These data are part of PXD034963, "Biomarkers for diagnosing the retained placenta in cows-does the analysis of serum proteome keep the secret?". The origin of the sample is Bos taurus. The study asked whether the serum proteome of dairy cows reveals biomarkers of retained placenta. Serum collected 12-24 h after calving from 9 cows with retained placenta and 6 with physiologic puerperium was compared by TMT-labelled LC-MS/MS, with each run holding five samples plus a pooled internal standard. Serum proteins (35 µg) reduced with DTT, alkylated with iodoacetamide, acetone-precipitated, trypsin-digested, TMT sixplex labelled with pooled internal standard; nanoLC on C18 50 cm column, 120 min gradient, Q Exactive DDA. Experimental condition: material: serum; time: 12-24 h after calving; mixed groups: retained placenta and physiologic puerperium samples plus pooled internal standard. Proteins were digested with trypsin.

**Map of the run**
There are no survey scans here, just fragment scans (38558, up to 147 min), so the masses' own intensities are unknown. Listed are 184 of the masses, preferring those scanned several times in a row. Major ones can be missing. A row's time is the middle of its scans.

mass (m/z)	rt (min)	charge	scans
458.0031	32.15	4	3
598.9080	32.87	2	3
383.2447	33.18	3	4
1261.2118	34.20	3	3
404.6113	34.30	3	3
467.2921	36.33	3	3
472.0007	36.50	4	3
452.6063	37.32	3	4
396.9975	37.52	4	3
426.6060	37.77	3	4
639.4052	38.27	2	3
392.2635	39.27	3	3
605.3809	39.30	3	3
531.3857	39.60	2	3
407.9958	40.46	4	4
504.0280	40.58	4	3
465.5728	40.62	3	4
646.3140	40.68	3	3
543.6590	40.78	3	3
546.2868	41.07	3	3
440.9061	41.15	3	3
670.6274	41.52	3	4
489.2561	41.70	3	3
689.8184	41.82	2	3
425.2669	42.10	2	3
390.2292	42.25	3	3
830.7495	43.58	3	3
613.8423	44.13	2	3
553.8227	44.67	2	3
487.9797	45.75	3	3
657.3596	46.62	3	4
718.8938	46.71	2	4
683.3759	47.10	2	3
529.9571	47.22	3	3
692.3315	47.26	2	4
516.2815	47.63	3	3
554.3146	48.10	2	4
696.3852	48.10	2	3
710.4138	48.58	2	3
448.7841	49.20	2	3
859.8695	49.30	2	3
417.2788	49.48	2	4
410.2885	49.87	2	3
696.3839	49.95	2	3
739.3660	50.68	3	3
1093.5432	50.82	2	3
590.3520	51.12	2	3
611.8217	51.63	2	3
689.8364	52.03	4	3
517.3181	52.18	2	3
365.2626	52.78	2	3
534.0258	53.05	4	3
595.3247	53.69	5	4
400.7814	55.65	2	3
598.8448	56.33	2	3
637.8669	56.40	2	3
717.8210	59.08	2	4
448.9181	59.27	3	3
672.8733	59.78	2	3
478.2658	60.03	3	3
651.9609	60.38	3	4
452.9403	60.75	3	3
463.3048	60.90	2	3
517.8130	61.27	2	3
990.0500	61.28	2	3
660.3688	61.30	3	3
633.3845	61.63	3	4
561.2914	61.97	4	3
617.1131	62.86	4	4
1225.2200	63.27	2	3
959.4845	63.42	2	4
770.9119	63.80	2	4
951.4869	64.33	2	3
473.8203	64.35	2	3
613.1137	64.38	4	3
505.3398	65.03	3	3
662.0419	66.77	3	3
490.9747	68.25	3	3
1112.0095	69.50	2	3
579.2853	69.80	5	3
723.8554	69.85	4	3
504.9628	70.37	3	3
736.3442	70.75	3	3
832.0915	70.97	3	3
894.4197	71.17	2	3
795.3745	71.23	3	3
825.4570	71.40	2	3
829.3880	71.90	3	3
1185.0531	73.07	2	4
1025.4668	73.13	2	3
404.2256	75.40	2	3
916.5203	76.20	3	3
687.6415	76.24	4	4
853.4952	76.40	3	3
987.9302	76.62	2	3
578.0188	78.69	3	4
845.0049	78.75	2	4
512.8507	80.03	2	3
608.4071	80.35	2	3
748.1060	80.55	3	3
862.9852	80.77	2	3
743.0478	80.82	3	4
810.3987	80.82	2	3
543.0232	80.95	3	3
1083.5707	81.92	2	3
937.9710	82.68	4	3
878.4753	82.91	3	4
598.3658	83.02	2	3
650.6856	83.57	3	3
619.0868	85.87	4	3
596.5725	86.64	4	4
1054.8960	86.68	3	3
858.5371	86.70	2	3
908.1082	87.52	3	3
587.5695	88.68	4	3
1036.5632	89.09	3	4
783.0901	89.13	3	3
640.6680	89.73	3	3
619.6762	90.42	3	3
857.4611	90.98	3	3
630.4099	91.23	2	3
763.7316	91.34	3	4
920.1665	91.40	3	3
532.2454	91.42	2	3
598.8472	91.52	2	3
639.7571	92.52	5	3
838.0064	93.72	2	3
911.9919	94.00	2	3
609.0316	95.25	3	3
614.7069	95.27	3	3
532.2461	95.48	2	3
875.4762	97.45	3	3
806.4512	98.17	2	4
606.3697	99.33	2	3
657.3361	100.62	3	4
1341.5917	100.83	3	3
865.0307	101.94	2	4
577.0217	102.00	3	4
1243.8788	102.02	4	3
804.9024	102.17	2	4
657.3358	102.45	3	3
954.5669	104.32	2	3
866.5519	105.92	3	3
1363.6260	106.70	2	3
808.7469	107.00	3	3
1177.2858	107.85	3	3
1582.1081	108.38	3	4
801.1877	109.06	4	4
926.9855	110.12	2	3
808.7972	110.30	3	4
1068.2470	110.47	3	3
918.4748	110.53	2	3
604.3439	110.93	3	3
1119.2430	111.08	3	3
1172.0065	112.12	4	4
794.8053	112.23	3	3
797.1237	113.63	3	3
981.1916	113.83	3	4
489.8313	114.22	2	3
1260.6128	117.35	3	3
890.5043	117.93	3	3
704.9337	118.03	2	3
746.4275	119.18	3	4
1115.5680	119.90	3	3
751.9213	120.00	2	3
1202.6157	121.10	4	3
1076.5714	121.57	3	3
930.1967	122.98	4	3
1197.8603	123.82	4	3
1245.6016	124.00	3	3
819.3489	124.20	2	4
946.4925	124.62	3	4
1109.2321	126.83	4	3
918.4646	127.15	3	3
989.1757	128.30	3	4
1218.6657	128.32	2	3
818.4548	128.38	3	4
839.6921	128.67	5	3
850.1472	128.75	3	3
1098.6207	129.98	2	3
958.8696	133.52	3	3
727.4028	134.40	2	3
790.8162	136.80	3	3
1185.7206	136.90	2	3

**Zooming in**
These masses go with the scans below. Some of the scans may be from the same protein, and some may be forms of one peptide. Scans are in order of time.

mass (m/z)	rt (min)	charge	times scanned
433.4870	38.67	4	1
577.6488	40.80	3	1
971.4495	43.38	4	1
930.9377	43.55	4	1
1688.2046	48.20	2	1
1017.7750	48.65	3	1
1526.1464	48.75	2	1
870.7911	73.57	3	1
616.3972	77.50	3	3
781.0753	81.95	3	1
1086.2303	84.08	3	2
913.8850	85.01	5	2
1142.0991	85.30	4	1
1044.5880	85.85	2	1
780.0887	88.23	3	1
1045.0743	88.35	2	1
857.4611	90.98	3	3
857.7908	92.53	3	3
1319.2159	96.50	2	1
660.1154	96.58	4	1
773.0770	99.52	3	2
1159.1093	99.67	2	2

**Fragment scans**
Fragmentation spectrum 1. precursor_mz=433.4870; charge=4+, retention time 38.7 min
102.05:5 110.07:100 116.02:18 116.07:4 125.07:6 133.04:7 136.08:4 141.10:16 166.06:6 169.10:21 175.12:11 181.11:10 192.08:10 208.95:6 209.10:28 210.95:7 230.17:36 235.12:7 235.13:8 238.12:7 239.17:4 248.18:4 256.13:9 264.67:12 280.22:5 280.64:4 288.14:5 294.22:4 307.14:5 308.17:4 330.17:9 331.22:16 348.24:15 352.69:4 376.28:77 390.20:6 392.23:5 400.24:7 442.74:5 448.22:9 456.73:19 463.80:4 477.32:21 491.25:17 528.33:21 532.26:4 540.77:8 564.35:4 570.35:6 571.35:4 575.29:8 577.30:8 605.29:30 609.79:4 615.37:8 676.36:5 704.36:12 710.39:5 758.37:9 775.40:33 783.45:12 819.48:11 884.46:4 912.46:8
Candidate: (+229.16)-TC(+57.02)NVAHPASSTK(+229.16)
Posterior probability: 99%
Peak annotations: 110.07 (H immonium); 133.04 (C(cam) immonium); 141.10 (int(PA-CO)); 169.10 (int(PA)); 181.11 (int(AH-CO)); 209.10 (int(AH)); 230.17 (whole tag); 235.12 (int(HP)); 238.12 (int(PAS-H2O)); 239.17 (y2++); 256.13 (int(PAS)); 308.17 (int(VAH)); 331.22 (b1); 376.28 (y1); 448.22 (b6-NH3++); 456.73 (b6++); 477.32 (y2); 491.25 (b2); 532.26 (b8-NH3++); 540.77 (b8++); 564.35 (y3); 575.29 (b9-H2O++); 577.30 (a3); 605.29 (b3); 676.36 (a4); 704.36 (b4); 758.37 (b5-NH3); 775.40 (b5); 819.48 (y6); 884.46 (a6); 912.46 (b6)

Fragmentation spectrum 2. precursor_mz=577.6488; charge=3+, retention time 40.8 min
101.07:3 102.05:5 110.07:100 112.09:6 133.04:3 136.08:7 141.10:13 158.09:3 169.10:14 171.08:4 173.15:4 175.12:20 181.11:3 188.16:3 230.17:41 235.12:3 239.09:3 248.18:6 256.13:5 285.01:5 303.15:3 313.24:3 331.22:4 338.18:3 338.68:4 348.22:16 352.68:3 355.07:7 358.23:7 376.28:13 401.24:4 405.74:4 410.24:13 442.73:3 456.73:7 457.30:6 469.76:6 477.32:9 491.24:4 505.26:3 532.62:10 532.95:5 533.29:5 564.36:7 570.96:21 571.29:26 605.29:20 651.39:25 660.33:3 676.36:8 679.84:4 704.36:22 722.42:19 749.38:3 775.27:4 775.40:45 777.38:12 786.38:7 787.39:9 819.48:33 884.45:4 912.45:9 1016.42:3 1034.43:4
Same neutral mass as scan 1, in a different charge state, but 2 min later. The peaks in common include that scan's b4, b5, b6, b6++, y1, y2, y3 and y6.
Candidate: (+229.16)-TC(+57.02)NVAHPASSTK(+229.16)
Posterior probability: 99%
Peak annotations: 110.07 (H immonium); 133.04 (C(cam) immonium); 141.10 (int(PA-CO)); 169.10 (int(PA)); 230.17 (whole tag); 235.12 (int(HP)); 256.13 (int(PAS)); 331.22 (b1); 376.28 (y1); 401.24 (y6-H2O++); 410.24 (y6++); 456.73 (b6++); 469.76 (y7-H2O++); 477.32 (y2); 491.24 (b2); 505.26 (b7++); 564.36 (y3); 605.29 (b3); 651.39 (y4); 676.36 (a4); 704.36 (b4); 722.42 (y5); 775.40 (b5); 819.48 (y6); 884.45 (a6); 912.45 (b6)

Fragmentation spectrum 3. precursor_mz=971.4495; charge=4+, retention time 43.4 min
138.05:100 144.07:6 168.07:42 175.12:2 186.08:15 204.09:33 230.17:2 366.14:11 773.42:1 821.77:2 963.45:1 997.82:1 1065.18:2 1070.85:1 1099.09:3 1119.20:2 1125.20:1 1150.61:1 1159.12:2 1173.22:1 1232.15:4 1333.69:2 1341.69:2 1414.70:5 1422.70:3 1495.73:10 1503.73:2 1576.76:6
Candidate: no confident match

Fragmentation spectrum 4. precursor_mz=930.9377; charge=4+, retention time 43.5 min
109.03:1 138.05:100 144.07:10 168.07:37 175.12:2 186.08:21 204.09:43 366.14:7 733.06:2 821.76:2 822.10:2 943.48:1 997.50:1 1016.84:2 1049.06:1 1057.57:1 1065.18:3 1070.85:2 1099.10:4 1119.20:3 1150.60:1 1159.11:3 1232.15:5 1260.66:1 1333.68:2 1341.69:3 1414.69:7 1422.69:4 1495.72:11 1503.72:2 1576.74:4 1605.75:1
Candidate: no reliable match

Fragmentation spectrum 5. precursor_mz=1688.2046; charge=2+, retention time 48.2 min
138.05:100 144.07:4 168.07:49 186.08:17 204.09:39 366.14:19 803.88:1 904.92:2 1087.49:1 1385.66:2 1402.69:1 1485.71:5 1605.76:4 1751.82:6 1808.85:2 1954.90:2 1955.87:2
Candidate: unknown

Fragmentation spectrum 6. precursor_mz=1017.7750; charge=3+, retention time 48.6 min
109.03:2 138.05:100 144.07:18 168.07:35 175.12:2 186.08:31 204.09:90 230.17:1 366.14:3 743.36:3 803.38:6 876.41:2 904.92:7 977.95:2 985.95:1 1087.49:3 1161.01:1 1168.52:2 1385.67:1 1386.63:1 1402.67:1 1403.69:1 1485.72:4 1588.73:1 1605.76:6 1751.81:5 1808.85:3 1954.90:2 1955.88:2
Candidate: none found

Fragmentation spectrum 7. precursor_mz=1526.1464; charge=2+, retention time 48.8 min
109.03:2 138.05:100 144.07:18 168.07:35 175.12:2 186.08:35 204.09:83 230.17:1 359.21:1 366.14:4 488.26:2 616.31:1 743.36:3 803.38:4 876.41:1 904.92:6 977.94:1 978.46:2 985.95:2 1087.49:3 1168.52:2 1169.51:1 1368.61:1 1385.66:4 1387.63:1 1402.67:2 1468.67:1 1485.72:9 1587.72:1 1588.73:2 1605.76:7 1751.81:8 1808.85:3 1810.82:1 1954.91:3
Candidate: (+229.16)-EEQFN(+1647.61)STYR via the M+1 peak
Posterior probability: 90%
Peak annotations: 138.05 (HexNAc fragment); 144.07 (HexNAc fragment); 168.07 (HexNAc-2H2O); 175.12 (y1); 186.08 (HexNAc-H2O); 204.09 (HexNAc); 230.17 (whole tag); 359.21 (b1); 366.14 (HexHexNAc); 488.26 (b2); 616.31 (b3); 803.38 (Y1++); 876.41 (Y1+Fuc++); 904.92 (Y2++); 977.94 (Y2+Fuc++); 985.95 (Y3++); 1402.67 (Y0); 1605.76 (Y1); 1751.81 (Y1+Fuc); 1808.85 (Y2); 1954.91 (Y2+Fuc)

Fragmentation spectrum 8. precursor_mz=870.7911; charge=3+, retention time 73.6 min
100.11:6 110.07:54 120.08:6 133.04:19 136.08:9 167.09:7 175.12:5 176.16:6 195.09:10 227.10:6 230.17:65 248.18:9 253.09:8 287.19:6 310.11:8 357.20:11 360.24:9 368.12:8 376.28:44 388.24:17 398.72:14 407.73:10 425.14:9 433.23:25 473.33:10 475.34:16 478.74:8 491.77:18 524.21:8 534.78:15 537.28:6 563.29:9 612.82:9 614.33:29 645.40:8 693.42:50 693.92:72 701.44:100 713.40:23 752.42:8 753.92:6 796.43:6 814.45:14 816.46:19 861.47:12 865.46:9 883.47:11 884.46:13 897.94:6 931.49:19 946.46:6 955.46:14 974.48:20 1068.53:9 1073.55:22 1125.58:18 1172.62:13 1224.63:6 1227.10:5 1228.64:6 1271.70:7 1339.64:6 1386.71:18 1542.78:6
Candidate: (+229.16)-GTPEVTC(+57.02)VVVDVGHDDPEVK(+229.16)
Posterior probability: 99%
Peak annotations: 110.07 (H immonium); 133.04 (C(cam) immonium); 167.09 (int(GH-CO)); 195.09 (int(GH)); 227.10 (int(PE)); 230.17 (whole tag); 253.09 (int(HD)); 287.19 (b1); 310.11 (int(GHD)); 360.24 (a2); 368.12 (int(HDD)); 376.28 (y1); 388.24 (b2); 425.14 (int(GHDD)); 475.34 (y2); 534.78 (y7++); 563.29 (y8++); 612.82 (y9++); 614.33 (b4); 701.44 (y4); 713.40 (b5); 796.43 (b6-H2O); 814.45 (b6); 816.46 (y5); 897.94 (b15++); 931.49 (y6); 946.46 (b16-H2O++); 955.46 (b16++); 974.48 (b7); 1073.55 (b8); 1125.58 (y8); 1172.62 (b9); 1224.63 (y9); 1271.70 (b10); 1386.71 (b11)

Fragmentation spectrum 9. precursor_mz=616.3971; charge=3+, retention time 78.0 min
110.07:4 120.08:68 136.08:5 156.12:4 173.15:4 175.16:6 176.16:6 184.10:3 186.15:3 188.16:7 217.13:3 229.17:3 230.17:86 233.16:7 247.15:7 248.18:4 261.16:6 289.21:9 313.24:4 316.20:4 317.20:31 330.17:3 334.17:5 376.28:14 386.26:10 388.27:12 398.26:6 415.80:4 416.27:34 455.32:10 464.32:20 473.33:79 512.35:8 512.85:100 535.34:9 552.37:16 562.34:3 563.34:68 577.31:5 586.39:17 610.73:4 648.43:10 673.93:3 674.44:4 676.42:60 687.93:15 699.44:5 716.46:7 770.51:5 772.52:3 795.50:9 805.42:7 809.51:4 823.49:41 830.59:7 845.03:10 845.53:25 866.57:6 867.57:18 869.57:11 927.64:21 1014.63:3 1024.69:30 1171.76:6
Candidate: (+229.16)-SVFIFPPK(+229.16)PK(+229.16)
Posterior probability: 99%
Peak annotations: 120.08 (F immonium); 230.17 (whole tag); 233.16 (int(FI-CO)); 261.16 (int(FI)); 289.21 (a1); 317.20 (b1); 376.28 (y1); 388.27 (a2); 398.26 (b2-H2O); 415.80 (y3++); 416.27 (b2); 455.32 (y2-H2O); 464.32 (y4++); 473.33 (y2); 512.85 (y5++); 535.34 (a3); 552.37 (int(PPK(+229.16))); 563.34 (b3); 586.39 (y6++); 648.43 (a4); 676.42 (b4); 687.93 (b8++); 699.44 (int(FPPK(+229.16))); 716.46 (y8++); 823.49 (b5); 830.59 (y3); 927.64 (y4); 1024.69 (y5); 1171.76 (y6)

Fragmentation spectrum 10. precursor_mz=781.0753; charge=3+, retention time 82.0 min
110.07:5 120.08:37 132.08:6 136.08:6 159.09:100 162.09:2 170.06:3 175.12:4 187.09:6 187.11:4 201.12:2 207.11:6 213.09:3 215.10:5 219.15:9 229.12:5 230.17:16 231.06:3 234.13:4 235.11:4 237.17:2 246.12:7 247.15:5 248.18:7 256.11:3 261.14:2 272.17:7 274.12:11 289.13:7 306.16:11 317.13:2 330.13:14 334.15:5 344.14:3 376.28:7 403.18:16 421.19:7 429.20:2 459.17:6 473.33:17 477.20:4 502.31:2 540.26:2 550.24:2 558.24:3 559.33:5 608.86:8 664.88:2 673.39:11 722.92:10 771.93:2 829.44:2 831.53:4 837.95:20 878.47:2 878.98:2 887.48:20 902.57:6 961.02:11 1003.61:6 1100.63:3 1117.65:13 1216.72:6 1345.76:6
Candidate: FSWFVDDVEVNTATTK(+229.16)PR
Posterior probability: 99%
Peak annotations: 120.08 (F immonium); 159.09 (W immonium); 175.12 (y1); 187.11 (int(VD-CO)); 201.12 (int(VE-CO)); 207.11 (a2); 215.10 (int(VD)); 219.15 (int(FV-CO)); 229.12 (int(VE)); 230.17 (whole tag); 231.06 (int(DD)); 235.11 (b2); 246.12 (int(SW-CO)); 247.15 (int(FV)); 256.11 (int(SW-H2O)); 272.17 (y2); 274.12 (int(SW)); 306.16 (int(WF-CO)); 330.13 (int(VDD)); 334.15 (int(WF)); 344.14 (int(DVE)); 403.18 (b3-H2O); 421.19 (b3); 429.20 (int(VDDV)); 459.17 (int(DDVE)); 477.20 (int(FVDD)); 502.31 (y7++); 550.24 (b4-H2O); 559.33 (y8++); 608.86 (y9++); 664.88 (y10-NH3++); 673.39 (y10++); 722.92 (y11++); 829.44 (y13-NH3++); 831.53 (y5); 837.95 (y13++); 878.47 (y14-H2O++); 878.98 (y14-H2O++ M+1); 887.48 (y14++); 902.57 (y6); 961.02 (y15++); 1003.61 (y7); 1100.63 (y8-NH3); 1117.65 (y8); 1216.72 (y9); 1345.76 (y10)

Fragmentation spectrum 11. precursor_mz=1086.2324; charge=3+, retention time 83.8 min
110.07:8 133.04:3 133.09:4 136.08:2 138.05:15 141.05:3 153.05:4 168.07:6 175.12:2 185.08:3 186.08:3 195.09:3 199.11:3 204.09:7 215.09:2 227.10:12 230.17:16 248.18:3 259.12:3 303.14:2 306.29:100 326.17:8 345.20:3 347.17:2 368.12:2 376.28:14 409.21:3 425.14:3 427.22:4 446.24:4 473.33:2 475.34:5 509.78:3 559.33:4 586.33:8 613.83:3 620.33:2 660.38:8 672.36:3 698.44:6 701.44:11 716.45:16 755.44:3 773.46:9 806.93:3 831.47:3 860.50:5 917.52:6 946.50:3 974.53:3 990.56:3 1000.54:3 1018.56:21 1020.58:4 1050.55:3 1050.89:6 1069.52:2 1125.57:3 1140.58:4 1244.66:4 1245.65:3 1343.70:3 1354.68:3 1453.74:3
Candidate: none found

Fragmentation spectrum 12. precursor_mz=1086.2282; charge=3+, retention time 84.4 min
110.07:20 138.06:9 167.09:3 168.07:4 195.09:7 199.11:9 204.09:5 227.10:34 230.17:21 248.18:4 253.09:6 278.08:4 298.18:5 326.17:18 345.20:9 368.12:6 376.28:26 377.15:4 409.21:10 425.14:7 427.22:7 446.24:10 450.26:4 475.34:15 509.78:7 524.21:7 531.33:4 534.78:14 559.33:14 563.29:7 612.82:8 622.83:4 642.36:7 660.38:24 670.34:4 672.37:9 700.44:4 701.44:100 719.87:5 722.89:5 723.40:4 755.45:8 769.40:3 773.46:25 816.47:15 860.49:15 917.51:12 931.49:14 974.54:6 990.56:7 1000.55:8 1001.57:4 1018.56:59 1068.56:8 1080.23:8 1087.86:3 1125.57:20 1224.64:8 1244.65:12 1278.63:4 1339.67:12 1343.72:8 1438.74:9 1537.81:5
Candidate: no peptide assigned

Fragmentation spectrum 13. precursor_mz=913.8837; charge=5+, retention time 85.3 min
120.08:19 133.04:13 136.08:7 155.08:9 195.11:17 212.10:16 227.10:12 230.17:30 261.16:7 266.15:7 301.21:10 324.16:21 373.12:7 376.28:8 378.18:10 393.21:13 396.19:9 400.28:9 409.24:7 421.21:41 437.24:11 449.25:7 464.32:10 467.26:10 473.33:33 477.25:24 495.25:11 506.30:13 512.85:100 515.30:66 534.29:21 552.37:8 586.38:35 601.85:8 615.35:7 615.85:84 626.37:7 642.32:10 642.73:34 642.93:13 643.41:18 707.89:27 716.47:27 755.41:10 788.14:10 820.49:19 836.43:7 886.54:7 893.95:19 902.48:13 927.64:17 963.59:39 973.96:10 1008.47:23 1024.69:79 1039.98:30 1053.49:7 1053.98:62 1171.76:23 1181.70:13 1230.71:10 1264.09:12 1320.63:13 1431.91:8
Against scan 9, the neutral mass is about 2718.21 Da heavier. Shared peaks include that scan's y2, y4, y4++, y5, y5++, y6, y6++ and y8++.
Candidate: (+229.16)-AVDPTC(+57.02)K(+229.16)PSPC(+57.02)DC(+57.02)C(+57.02)PPPELPGGPSVFIFPPK(+229.16)PK(+229.16)
Posterior probability: 99%
Peak annotations: 120.08 (F immonium); 133.04 (C(cam) immonium); 155.08 (int(PG)); 195.11 (int(PP)); 212.10 (int(PGG)); 227.10 (int(PE)); 230.17 (whole tag); 261.16 (int(FI)); 301.21 (b1); 324.16 (int(PPE)); 373.12 (int(PC(+57.02)D)); 376.28 (y1); 396.19 (int(PGGPS)); 400.28 (b2); 421.21 (int(PPPE)); 437.24 (int(PPEL)); 464.32 (y4++); 473.33 (y2); 495.25 (int(PGGPSV)); 512.85 (y5++); 515.30 (b3); 534.29 (int(PPPEL)); 552.37 (int(PPK(+229.16))); 586.38 (y6++); 615.35 (int(C(+57.02)K(+229.16)P)); 615.85 (b7++); 642.73 (y14+++); 642.93 (y7++); 707.89 (b9++); 716.47 (y8++); 788.14 (y18+++); 820.49 (y19+++); 836.43 (b11++); 886.54 (y12++); 893.95 (b12++); 927.64 (y4); 963.59 (y14++); 973.96 (b13++); 1024.69 (y5); 1053.98 (b14++); 1171.76 (y6); 1181.70 (y18++); 1264.09 (b18++); 1320.63 (b19++); 1431.91 (y8)

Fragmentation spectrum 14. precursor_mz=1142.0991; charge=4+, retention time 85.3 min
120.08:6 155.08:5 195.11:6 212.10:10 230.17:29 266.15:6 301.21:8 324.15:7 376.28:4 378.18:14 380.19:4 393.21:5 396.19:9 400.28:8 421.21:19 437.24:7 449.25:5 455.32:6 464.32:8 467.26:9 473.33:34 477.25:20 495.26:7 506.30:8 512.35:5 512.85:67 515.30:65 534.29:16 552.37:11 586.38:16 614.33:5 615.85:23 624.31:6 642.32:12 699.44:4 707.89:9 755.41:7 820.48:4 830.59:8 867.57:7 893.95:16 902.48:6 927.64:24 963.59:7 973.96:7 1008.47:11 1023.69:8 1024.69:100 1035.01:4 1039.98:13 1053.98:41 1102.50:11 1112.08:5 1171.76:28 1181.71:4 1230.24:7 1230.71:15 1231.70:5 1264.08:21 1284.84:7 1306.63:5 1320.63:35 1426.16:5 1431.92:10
The same neutral mass as scan 13, at another charge and at about the same time. Recurring here: scan 13's y5, y5++, y6, y6++, y8, y14++, y18++ and y19+++.
Candidate: (+229.16)-AVDPTC(+57.02)K(+229.16)PSPC(+57.02)DC(+57.02)C(+57.02)PPPELPGGPSVFIFPPK(+229.16)PK(+229.16)
Posterior probability: 99%
Peak annotations: 120.08 (F immonium); 155.08 (int(PG)); 195.11 (int(PP)); 212.10 (int(PGG)); 230.17 (whole tag); 301.21 (b1); 324.15 (int(PPE)); 376.28 (y1); 396.19 (int(PGGPS)); 400.28 (b2); 421.21 (int(PPPE)); 437.24 (int(PPEL)); 455.32 (y2-H2O); 464.32 (y4++); 473.33 (y2); 495.26 (int(PGGPSV)); 512.85 (y5++); 515.30 (b3); 534.29 (int(PPPEL)); 552.37 (int(PPK(+229.16))); 586.38 (y6++); 615.85 (b7++); 699.44 (int(FPPK(+229.16))); 707.89 (b9++); 820.48 (y19+++); 830.59 (y3); 893.95 (b12++); 927.64 (y4); 963.59 (y14++); 973.96 (b13++); 1024.69 (y5); 1053.98 (b14++); 1102.50 (b15++); 1171.76 (y6); 1181.71 (y18++); 1264.08 (b18++); 1284.84 (y7); 1320.63 (b19++); 1426.16 (b22++); 1431.92 (y8)

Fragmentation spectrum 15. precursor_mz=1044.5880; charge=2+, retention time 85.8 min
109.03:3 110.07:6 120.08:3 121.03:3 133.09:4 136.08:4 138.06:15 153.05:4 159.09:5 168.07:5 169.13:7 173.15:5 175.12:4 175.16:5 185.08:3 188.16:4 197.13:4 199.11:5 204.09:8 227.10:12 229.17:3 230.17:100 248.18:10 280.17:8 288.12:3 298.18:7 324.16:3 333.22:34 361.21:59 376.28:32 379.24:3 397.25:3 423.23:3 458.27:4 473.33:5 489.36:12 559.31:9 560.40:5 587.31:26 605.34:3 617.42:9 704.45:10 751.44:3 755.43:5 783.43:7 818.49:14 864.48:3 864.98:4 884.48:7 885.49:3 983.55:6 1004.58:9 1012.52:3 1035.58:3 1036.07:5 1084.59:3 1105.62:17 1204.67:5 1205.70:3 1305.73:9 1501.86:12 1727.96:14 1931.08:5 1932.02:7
Candidate: (+229.16)-MPEPVTVTWNSGALK(+229.16)
Posterior probability: 90%
Peak annotations: 159.09 (W immonium); 169.13 (int(PV-CO)); 197.13 (int(PV)); 199.11 (int(PE-CO)); 227.10 (int(PE)); 230.17 (whole tag); 280.17 (int(PVT-H2O)); 298.18 (int(PVT)); 324.16 (int(PEP)); 333.22 (a1); 361.21 (b1); 376.28 (y1); 397.25 (int(PVTV)); 423.23 (int(PEPV)); 458.27 (b2); 489.36 (y2); 559.31 (a3); 560.40 (y3); 587.31 (b3); 617.42 (y4); 704.45 (y5); 751.44 (y12++); 755.43 (a5); 783.43 (b5); 818.49 (y6); 864.48 (y14++); 864.98 (y14++ M+1); 884.48 (b6); 983.55 (b7); 1004.58 (y7); 1035.58 (parent-H2O++); 1036.07 (parent-NH3++); 1084.59 (b8); 1105.62 (y8); 1204.67 (y9); 1305.73 (y10); 1501.86 (y12); 1727.96 (y14)

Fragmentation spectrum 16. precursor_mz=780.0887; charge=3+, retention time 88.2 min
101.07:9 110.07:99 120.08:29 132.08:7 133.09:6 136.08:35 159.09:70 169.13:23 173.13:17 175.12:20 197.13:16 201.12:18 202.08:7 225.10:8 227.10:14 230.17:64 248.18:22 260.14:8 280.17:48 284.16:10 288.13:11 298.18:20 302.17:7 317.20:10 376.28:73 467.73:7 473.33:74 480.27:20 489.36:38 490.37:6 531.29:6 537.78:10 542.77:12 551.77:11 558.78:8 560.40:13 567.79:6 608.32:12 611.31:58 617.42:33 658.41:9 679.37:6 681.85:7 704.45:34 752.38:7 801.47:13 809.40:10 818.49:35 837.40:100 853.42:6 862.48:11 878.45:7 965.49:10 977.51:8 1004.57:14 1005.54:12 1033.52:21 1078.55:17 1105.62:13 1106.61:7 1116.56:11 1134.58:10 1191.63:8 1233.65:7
Relative to scan 15, this peptide measures about 250.08 Da heavier. Shared peaks include that scan's y1, y2, y3, y4, y5, y6, y7 and y8. Moved by the same mass: that scan's b1 to 611.31 (b3 here), b3 to 837.40 (b5 here), b5 to 1033.52 (b7 here), b6 to 1134.58 (b8 here), b7 to 1233.65 (b9 here).
Candidate: (+229.16)-SYMPEPVTVTWNSGALK(+229.16)
Posterior probability: 99%
Peak annotations: 136.08 (Y immonium); 159.09 (W immonium); 169.13 (int(PV-CO)); 173.13 (int(VT-CO)); 197.13 (int(PV)); 201.12 (int(VT)); 202.08 (int(NS)); 227.10 (int(PE)); 230.17 (whole tag); 260.14 (int(TW-CO)); 280.17 (int(PVT-H2O)); 284.16 (int(TVT-H2O)); 288.13 (int(TW)); 298.18 (int(PVT)); 302.17 (int(TVT)); 317.20 (b1); 376.28 (y1); 480.27 (b2); 489.36 (y2); 560.40 (y3); 611.31 (b3); 617.42 (y4); 704.45 (y5); 801.47 (y6-NH3); 809.40 (a5); 818.49 (y6); 837.40 (b5); 1004.57 (y7); 1033.52 (b7); 1105.62 (y8); 1116.56 (b8-H2O); 1134.58 (b8); 1233.65 (b9)

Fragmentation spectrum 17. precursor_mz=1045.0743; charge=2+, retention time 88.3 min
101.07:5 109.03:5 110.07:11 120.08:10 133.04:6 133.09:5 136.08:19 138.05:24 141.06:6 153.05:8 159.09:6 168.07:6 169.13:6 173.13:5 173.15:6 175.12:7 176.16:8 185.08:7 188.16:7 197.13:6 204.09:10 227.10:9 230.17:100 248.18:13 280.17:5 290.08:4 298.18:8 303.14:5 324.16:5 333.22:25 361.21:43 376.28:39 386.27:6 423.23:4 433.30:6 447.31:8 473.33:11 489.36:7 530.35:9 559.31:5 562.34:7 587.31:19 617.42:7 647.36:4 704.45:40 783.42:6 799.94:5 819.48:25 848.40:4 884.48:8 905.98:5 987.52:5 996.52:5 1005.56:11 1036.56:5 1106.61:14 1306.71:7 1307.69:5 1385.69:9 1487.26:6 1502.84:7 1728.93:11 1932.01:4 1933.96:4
Relative to scan 15, the neutral mass is about 0.97 Da heavier. The peaks in common include that scan's b1, b3, b5, b6, y1, y2, y4 and y5. Moved by the same mass: scan 15's y6 to 819.48, y7 to 1005.56, y8 to 1106.61, y10 to 1306.71, y12 to 1502.84.
Candidate: (+229.16)-MPEPVTVTWN(+0.98)SGALK(+229.16)
Posterior probability: 99%
Peak annotations: 159.09 (W immonium); 169.13 (int(PV-CO)); 197.13 (int(PV)); 227.10 (int(PE)); 230.17 (whole tag); 280.17 (int(PVT-H2O)); 298.18 (int(PVT)); 324.16 (int(PEP)); 333.22 (a1); 361.21 (b1); 376.28 (y1); 423.23 (int(PEPV)); 489.36 (y2); 559.31 (a3); 587.31 (b3); 617.42 (y4); 704.45 (y5); 783.42 (b5); 819.48 (y6); 884.48 (b6); 1005.56 (y7); 1036.56 (parent-NH3++); 1106.61 (y8); 1306.71 (y10); 1385.69 (b10); 1502.84 (y12); 1728.93 (y14)

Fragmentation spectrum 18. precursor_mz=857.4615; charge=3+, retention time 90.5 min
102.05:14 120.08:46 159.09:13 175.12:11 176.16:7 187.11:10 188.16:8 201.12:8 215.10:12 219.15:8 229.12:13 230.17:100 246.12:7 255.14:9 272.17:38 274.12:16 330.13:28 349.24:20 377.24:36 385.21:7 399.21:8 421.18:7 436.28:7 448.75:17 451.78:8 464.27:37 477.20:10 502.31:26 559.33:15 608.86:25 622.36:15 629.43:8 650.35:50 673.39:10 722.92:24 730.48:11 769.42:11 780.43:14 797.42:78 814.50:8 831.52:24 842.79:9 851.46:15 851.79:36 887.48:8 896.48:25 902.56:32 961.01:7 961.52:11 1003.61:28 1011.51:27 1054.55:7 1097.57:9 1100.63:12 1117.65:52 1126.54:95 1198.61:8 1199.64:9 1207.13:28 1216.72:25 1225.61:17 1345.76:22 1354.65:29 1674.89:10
Relative to scan 10, this peptide measures about 229.16 Da heavier. Recurring here: that scan's y8++, y9, y9++, y10, y10++, y11++, y14++ and y15++. Moved by the same mass: scan 10's b2 to 464.27, b3 to 650.35.
Candidate: (+229.16)-FSWFVDDVEVNTATTK(+229.16)PR
Posterior probability: 99%
Peak annotations: 102.05 (E immonium); 120.08 (F immonium); 159.09 (W immonium); 175.12 (y1); 187.11 (int(VD-CO)); 201.12 (int(VE-CO)); 215.10 (int(VD)); 229.12 (int(VE)); 230.17 (whole tag); 246.12 (int(SW-CO)); 255.14 (y2-NH3); 272.17 (y2); 274.12 (int(SW)); 330.13 (int(VDD)); 349.24 (a1); 377.24 (b1); 421.18 (int(SWF)); 436.28 (a2); 451.78 (y6++); 464.27 (b2); 477.20 (int(FVDD)); 502.31 (y7++); 559.33 (y8++); 608.86 (y9++); 622.36 (a3); 629.43 (y3); 650.35 (b3); 673.39 (y10++); 722.92 (y11++); 730.48 (y4); 769.42 (a4); 780.43 (y12++); 797.42 (b4); 814.50 (y5-NH3); 831.52 (y5); 851.46 (parent-H2O+++); 851.79 (parent-NH3+++); 887.48 (y14++); 896.48 (b5); 902.56 (y6); 961.01 (y15++); 961.52 (y15++ M+1); 1003.61 (y7); 1011.51 (b6); 1097.57 (y17++); 1100.63 (y8-NH3); 1117.65 (y8); 1126.54 (b7); 1216.72 (y9); 1225.61 (b8); 1345.76 (y10); 1354.65 (b9); 1674.89 (y13)

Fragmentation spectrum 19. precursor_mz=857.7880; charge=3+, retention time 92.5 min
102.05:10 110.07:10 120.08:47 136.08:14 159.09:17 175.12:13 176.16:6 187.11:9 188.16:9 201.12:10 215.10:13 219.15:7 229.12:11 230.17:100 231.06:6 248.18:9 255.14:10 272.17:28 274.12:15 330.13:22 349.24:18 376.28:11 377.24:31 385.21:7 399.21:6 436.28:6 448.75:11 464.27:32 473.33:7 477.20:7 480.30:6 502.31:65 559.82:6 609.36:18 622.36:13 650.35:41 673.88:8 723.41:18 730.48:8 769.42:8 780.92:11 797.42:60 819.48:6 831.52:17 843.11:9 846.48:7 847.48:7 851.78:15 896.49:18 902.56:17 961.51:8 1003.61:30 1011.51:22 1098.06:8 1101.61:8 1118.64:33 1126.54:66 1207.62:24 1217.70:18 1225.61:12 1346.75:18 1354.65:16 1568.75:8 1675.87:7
Relative to scan 18, this peptide measures about 0.98 Da heavier. Recurring here: scan 18's b9, y1, y2, y4, y5, y6, y7 and y7++. Moved by the same mass, divided by the ion's charge: that scan's y8 to 1118.64, y8++ to 559.82, y9 to 1217.70, y9++ to 609.36, y10 to 1346.75.
Candidate: (+229.16)-FSWFVDDVEVN(+0.98)TATTK(+229.16)PR
Posterior probability: 99%
Peak annotations: 102.05 (E immonium); 120.08 (F immonium); 159.09 (W immonium); 175.12 (y1); 187.11 (int(VD-CO)); 201.12 (int(VE-CO)); 215.10 (int(VD)); 229.12 (int(VE)); 230.17 (whole tag); 231.06 (int(DD)); 255.14 (y2-NH3); 272.17 (y2); 274.12 (int(SW)); 330.13 (int(VDD)); 349.24 (a1); 377.24 (b1); 436.28 (a2); 464.27 (b2); 477.20 (int(FVDD)); 502.31 (y7++); 559.82 (y8++); 609.36 (y9++); 622.36 (a3); 650.35 (b3); 673.88 (y10++); 723.41 (y11++); 730.48 (y4); 769.42 (a4); 780.92 (y12++); 797.42 (b4); 831.52 (y5); 896.49 (b5); 902.56 (y6); 961.51 (y15++); 1003.61 (y7); 1011.51 (b6); 1098.06 (y17++); 1101.61 (y8-NH3); 1118.64 (y8); 1126.54 (b7); 1217.70 (y9); 1225.61 (b8); 1346.75 (y10); 1354.65 (b9); 1568.75 (b11); 1675.87 (y13)

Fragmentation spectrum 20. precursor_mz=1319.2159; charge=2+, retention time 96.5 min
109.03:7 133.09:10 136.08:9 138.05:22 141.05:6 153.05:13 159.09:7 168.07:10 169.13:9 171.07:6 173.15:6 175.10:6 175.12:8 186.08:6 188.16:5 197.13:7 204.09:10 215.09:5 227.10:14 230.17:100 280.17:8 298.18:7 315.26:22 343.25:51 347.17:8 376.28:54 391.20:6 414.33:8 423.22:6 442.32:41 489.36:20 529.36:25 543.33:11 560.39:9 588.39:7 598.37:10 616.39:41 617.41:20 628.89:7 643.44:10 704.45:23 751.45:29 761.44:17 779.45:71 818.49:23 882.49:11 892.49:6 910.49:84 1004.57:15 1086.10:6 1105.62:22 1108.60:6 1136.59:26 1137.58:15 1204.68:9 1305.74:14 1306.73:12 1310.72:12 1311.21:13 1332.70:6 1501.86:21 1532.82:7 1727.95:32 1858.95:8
Against scan 16, the neutral mass is about 299.17 Da heavier. Shared peaks include that scan's y1, y2, y3, y4, y5, y6, y7 and y8. Shifted by that mass: that scan's b1 to 616.39 (b4 here), b2 to 779.45 (b5 here), b3 to 910.49 (b6 here), b5 to 1136.59 (b8 here), b7 to 1332.70 (b10 here).
Candidate: (+229.16)-LVSSYMPEPVTVTWNSGALK(+229.16)
Posterior probability: 99%
Peak annotations: 136.08 (Y immonium); 159.09 (W immonium); 169.13 (int(PV-CO)); 197.13 (int(PV)); 227.10 (int(PE)); 230.17 (whole tag); 280.17 (int(PVT-H2O)); 298.18 (int(PVT)); 315.26 (a1); 343.25 (b1); 376.28 (y1); 414.33 (a2); 423.22 (int(PEPV)); 442.32 (b2); 489.36 (y2); 529.36 (b3); 560.39 (y3); 588.39 (a4); 598.37 (b4-H2O); 616.39 (b4); 617.41 (y4); 704.45 (y5); 751.45 (a5); 761.44 (b5-H2O); 779.45 (b5); 818.49 (y6); 910.49 (b6); 1004.57 (y7); 1105.62 (y8); 1136.59 (b8); 1204.68 (y9); 1305.74 (y10); 1332.70 (b10); 1501.86 (y12); 1532.82 (b12); 1727.95 (y14)

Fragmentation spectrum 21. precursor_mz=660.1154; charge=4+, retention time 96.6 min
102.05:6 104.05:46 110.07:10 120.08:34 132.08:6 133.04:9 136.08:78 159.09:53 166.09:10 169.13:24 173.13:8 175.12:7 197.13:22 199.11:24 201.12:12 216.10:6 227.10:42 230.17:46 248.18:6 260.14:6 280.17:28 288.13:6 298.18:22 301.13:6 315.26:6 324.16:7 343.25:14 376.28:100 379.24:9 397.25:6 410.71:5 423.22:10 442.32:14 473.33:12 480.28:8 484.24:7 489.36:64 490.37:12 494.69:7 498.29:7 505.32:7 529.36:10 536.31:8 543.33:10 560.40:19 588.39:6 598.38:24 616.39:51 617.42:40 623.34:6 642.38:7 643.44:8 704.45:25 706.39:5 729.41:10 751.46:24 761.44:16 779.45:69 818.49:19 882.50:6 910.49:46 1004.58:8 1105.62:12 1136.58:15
Same neutral mass as scan 20, in a different charge state and at about the same time. Recurring here: that scan's y1, y2, y3, y4, y5, y6, y7 and y8.
Candidate: (+229.16)-LVSSYMPEPVTVTWNSGALK(+229.16)
Posterior probability: 99%
Peak annotations: 102.05 (E immonium); 104.05 (M immonium); 136.08 (Y immonium); 159.09 (W immonium); 169.13 (int(PV-CO)); 173.13 (int(VT-CO)); 197.13 (int(PV)); 199.11 (int(PE-CO)); 201.12 (int(VT)); 216.10 (int(SGA)); 227.10 (int(PE)); 230.17 (whole tag); 260.14 (int(TW-CO)); 280.17 (int(PVT-H2O)); 288.13 (int(TW)); 298.18 (int(PVT)); 301.13 (int(WN)); 315.26 (a1); 324.16 (int(PEP)); 343.25 (b1); 376.28 (y1); 397.25 (int(PVTV)); 423.22 (int(PEPV)); 442.32 (b2); 489.36 (y2); 498.29 (int(PVTVT)); 529.36 (b3); 560.40 (y3); 588.39 (a4); 598.38 (b4-H2O); 616.39 (b4); 617.42 (y4); 623.34 (int(PEPVTV)); 704.45 (y5); 751.46 (a5); 761.44 (b5-H2O); 779.45 (b5); 818.49 (y6); 882.50 (a6); 910.49 (b6); 1004.58 (y7); 1105.62 (y8); 1136.58 (b8)

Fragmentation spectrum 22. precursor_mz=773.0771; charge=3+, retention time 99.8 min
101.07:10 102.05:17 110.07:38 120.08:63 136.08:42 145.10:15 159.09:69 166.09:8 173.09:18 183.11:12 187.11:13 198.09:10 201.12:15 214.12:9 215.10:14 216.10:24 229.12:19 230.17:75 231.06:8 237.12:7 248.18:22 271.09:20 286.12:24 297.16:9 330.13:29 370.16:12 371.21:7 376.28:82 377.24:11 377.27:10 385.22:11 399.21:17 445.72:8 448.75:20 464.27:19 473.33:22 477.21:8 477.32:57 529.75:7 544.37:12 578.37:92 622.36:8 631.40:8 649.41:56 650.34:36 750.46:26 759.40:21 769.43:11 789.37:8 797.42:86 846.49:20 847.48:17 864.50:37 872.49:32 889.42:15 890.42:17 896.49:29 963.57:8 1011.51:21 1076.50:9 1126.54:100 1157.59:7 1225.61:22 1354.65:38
Compared with scan 18, the neutral mass is about 253.15 Da lighter. Recurring here: scan 18's b1, b2, b4, b5, b6, b7, b8 and b9. Moved by the same mass: scan 18's y3 to 376.28 (y1 here), y4 to 477.32 (y2 here), y5 to 578.37 (y3 here), y6 to 649.41 (y4 here), y7 to 750.46 (y5 here).
Candidate: (+229.16)-FSWFVDDVEVNTATTK(+229.16)
Posterior probability: 99%
Peak annotations: 102.05 (E immonium); 120.08 (F immonium); 145.10 (int(TA-CO)); 159.09 (W immonium); 173.09 (int(TA)); 187.11 (int(VD-CO)); 198.09 (int(NT-H2O)); 201.12 (int(VE-CO)); 214.12 (int(VN)); 215.10 (int(VD)); 216.10 (int(NT)); 229.12 (int(VE)); 230.17 (whole tag); 231.06 (int(DD)); 330.13 (int(VDD)); 376.28 (y1); 377.24 (b1); 464.27 (b2); 477.32 (y2); 578.37 (y3); 622.36 (a3); 631.40 (y4-H2O); 649.41 (y4); 750.46 (y5); 769.43 (a4); 797.42 (b4); 846.49 (y6-H2O); 847.48 (y6-NH3); 864.50 (y6); 896.49 (b5); 963.57 (y7); 1011.51 (b6); 1126.54 (b7); 1225.61 (b8); 1354.65 (b9)

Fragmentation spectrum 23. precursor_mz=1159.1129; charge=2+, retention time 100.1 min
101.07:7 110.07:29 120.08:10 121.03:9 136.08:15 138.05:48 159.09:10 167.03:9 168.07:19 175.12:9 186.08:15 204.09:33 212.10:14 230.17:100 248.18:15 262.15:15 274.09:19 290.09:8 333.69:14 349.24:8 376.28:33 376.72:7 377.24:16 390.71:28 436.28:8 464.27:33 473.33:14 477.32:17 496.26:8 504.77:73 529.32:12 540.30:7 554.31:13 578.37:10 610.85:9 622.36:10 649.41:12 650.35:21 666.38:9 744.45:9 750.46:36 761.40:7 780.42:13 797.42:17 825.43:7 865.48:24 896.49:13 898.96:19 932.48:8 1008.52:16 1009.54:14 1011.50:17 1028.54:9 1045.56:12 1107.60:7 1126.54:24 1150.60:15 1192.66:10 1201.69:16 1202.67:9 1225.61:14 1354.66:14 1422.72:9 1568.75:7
Same neutral mass as scan 22, in a different charge state and at about the same time. Shared peaks include that scan's b7, b8, b9, y1, y2, y3, y4 and y5.
Candidate: (+229.16)-FSWFVDDVEVNTATTK(+229.16)
Posterior probability: 99%
Peak annotations: 120.08 (F immonium); 159.09 (W immonium); 230.17 (whole tag); 349.24 (a1); 376.28 (y1); 377.24 (b1); 436.28 (a2); 464.27 (b2); 477.32 (y2); 578.37 (y3); 622.36 (a3); 649.41 (y4); 650.35 (b3); 750.46 (y5); 797.42 (b4); 825.43 (y13-H2O++); 896.49 (b5); 1011.50 (b6); 1126.54 (b7); 1150.60 (parent-NH3++); 1225.61 (b8); 1354.66 (b9)

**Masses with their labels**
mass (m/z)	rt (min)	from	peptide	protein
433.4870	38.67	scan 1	(+229.16)-TC(+57.02)NVAHPASSTK(+229.16)	Ig-like domain-containing protein (A0A3Q1M3L6)
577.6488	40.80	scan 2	(+229.16)-TC(+57.02)NVAHPASSTK(+229.16)	Ig-like domain-containing protein (A0A3Q1M3L6)
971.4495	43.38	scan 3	unlabelled	-
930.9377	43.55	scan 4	unlabelled	-
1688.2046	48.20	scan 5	unlabelled	-
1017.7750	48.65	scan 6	unlabelled	-
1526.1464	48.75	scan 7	(+229.16)-EEQFN(+1647.61)STYR via the M+1 peak	Ig-like domain-containing protein (A0A3Q1M3L6)
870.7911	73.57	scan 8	(+229.16)-GTPEVTC(+57.02)VVVDVGHDDPEVK(+229.16)	Ig-like domain-containing protein (A0A3Q1M3L6)
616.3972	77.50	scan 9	(+229.16)-SVFIFPPK(+229.16)PK(+229.16)	Ig-like domain-containing protein (A0A3Q1M3L6)
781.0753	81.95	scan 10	FSWFVDDVEVNTATTK(+229.16)PR	Ig-like domain-containing protein (A0A3Q1M3L6)
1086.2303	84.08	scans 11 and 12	unlabelled	-
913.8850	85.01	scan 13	(+229.16)-AVDPTC(+57.02)K(+229.16)PSPC(+57.02)DC(+57.02)C(+57.02)PPPELPGGPSVFIFPPK(+229.16)PK(+229.16)	Ig-like domain-containing protein (A0A3Q1M3L6)
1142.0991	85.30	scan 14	(+229.16)-AVDPTC(+57.02)K(+229.16)PSPC(+57.02)DC(+57.02)C(+57.02)PPPELPGGPSVFIFPPK(+229.16)PK(+229.16)	Ig-like domain-containing protein (A0A3Q1M3L6)
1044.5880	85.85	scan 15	(+229.16)-MPEPVTVTWNSGALK(+229.16)	Ig-like domain-containing protein (A0A3Q1M3L6)
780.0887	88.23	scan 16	(+229.16)-SYMPEPVTVTWNSGALK(+229.16)	Ig-like domain-containing protein (A0A3Q1M3L6)
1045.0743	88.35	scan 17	(+229.16)-MPEPVTVTWN(+0.98)SGALK(+229.16)	Ig-like domain-containing protein (A0A3Q1M3L6)
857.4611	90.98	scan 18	(+229.16)-FSWFVDDVEVNTATTK(+229.16)PR	Ig-like domain-containing protein (A0A3Q1M3L6)
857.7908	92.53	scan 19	(+229.16)-FSWFVDDVEVN(+0.98)TATTK(+229.16)PR	Ig-like domain-containing protein (A0A3Q1M3L6)
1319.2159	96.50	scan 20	(+229.16)-LVSSYMPEPVTVTWNSGALK(+229.16)	Ig-like domain-containing protein (A0A3Q1M3L6)
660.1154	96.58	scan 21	(+229.16)-LVSSYMPEPVTVTWNSGALK(+229.16)	Ig-like domain-containing protein (A0A3Q1M3L6)
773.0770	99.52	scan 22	(+229.16)-FSWFVDDVEVNTATTK(+229.16)	Ig-like domain-containing protein (A0A3Q1M3L6)
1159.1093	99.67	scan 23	(+229.16)-FSWFVDDVEVNTATTK(+229.16)	Ig-like domain-containing protein (A0A3Q1M3L6)

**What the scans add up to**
- Scans 1, 2, 7, 8, 9, 10, 13, 14, 15, 16, 17, 18, 19, 20, 21, 22 and 23: 10 peptides of Ig-like domain-containing protein (A0A3Q1M3L6). These scans cover residues 54-73, 107-118, 122-154 and 161-207 of its 425 residues.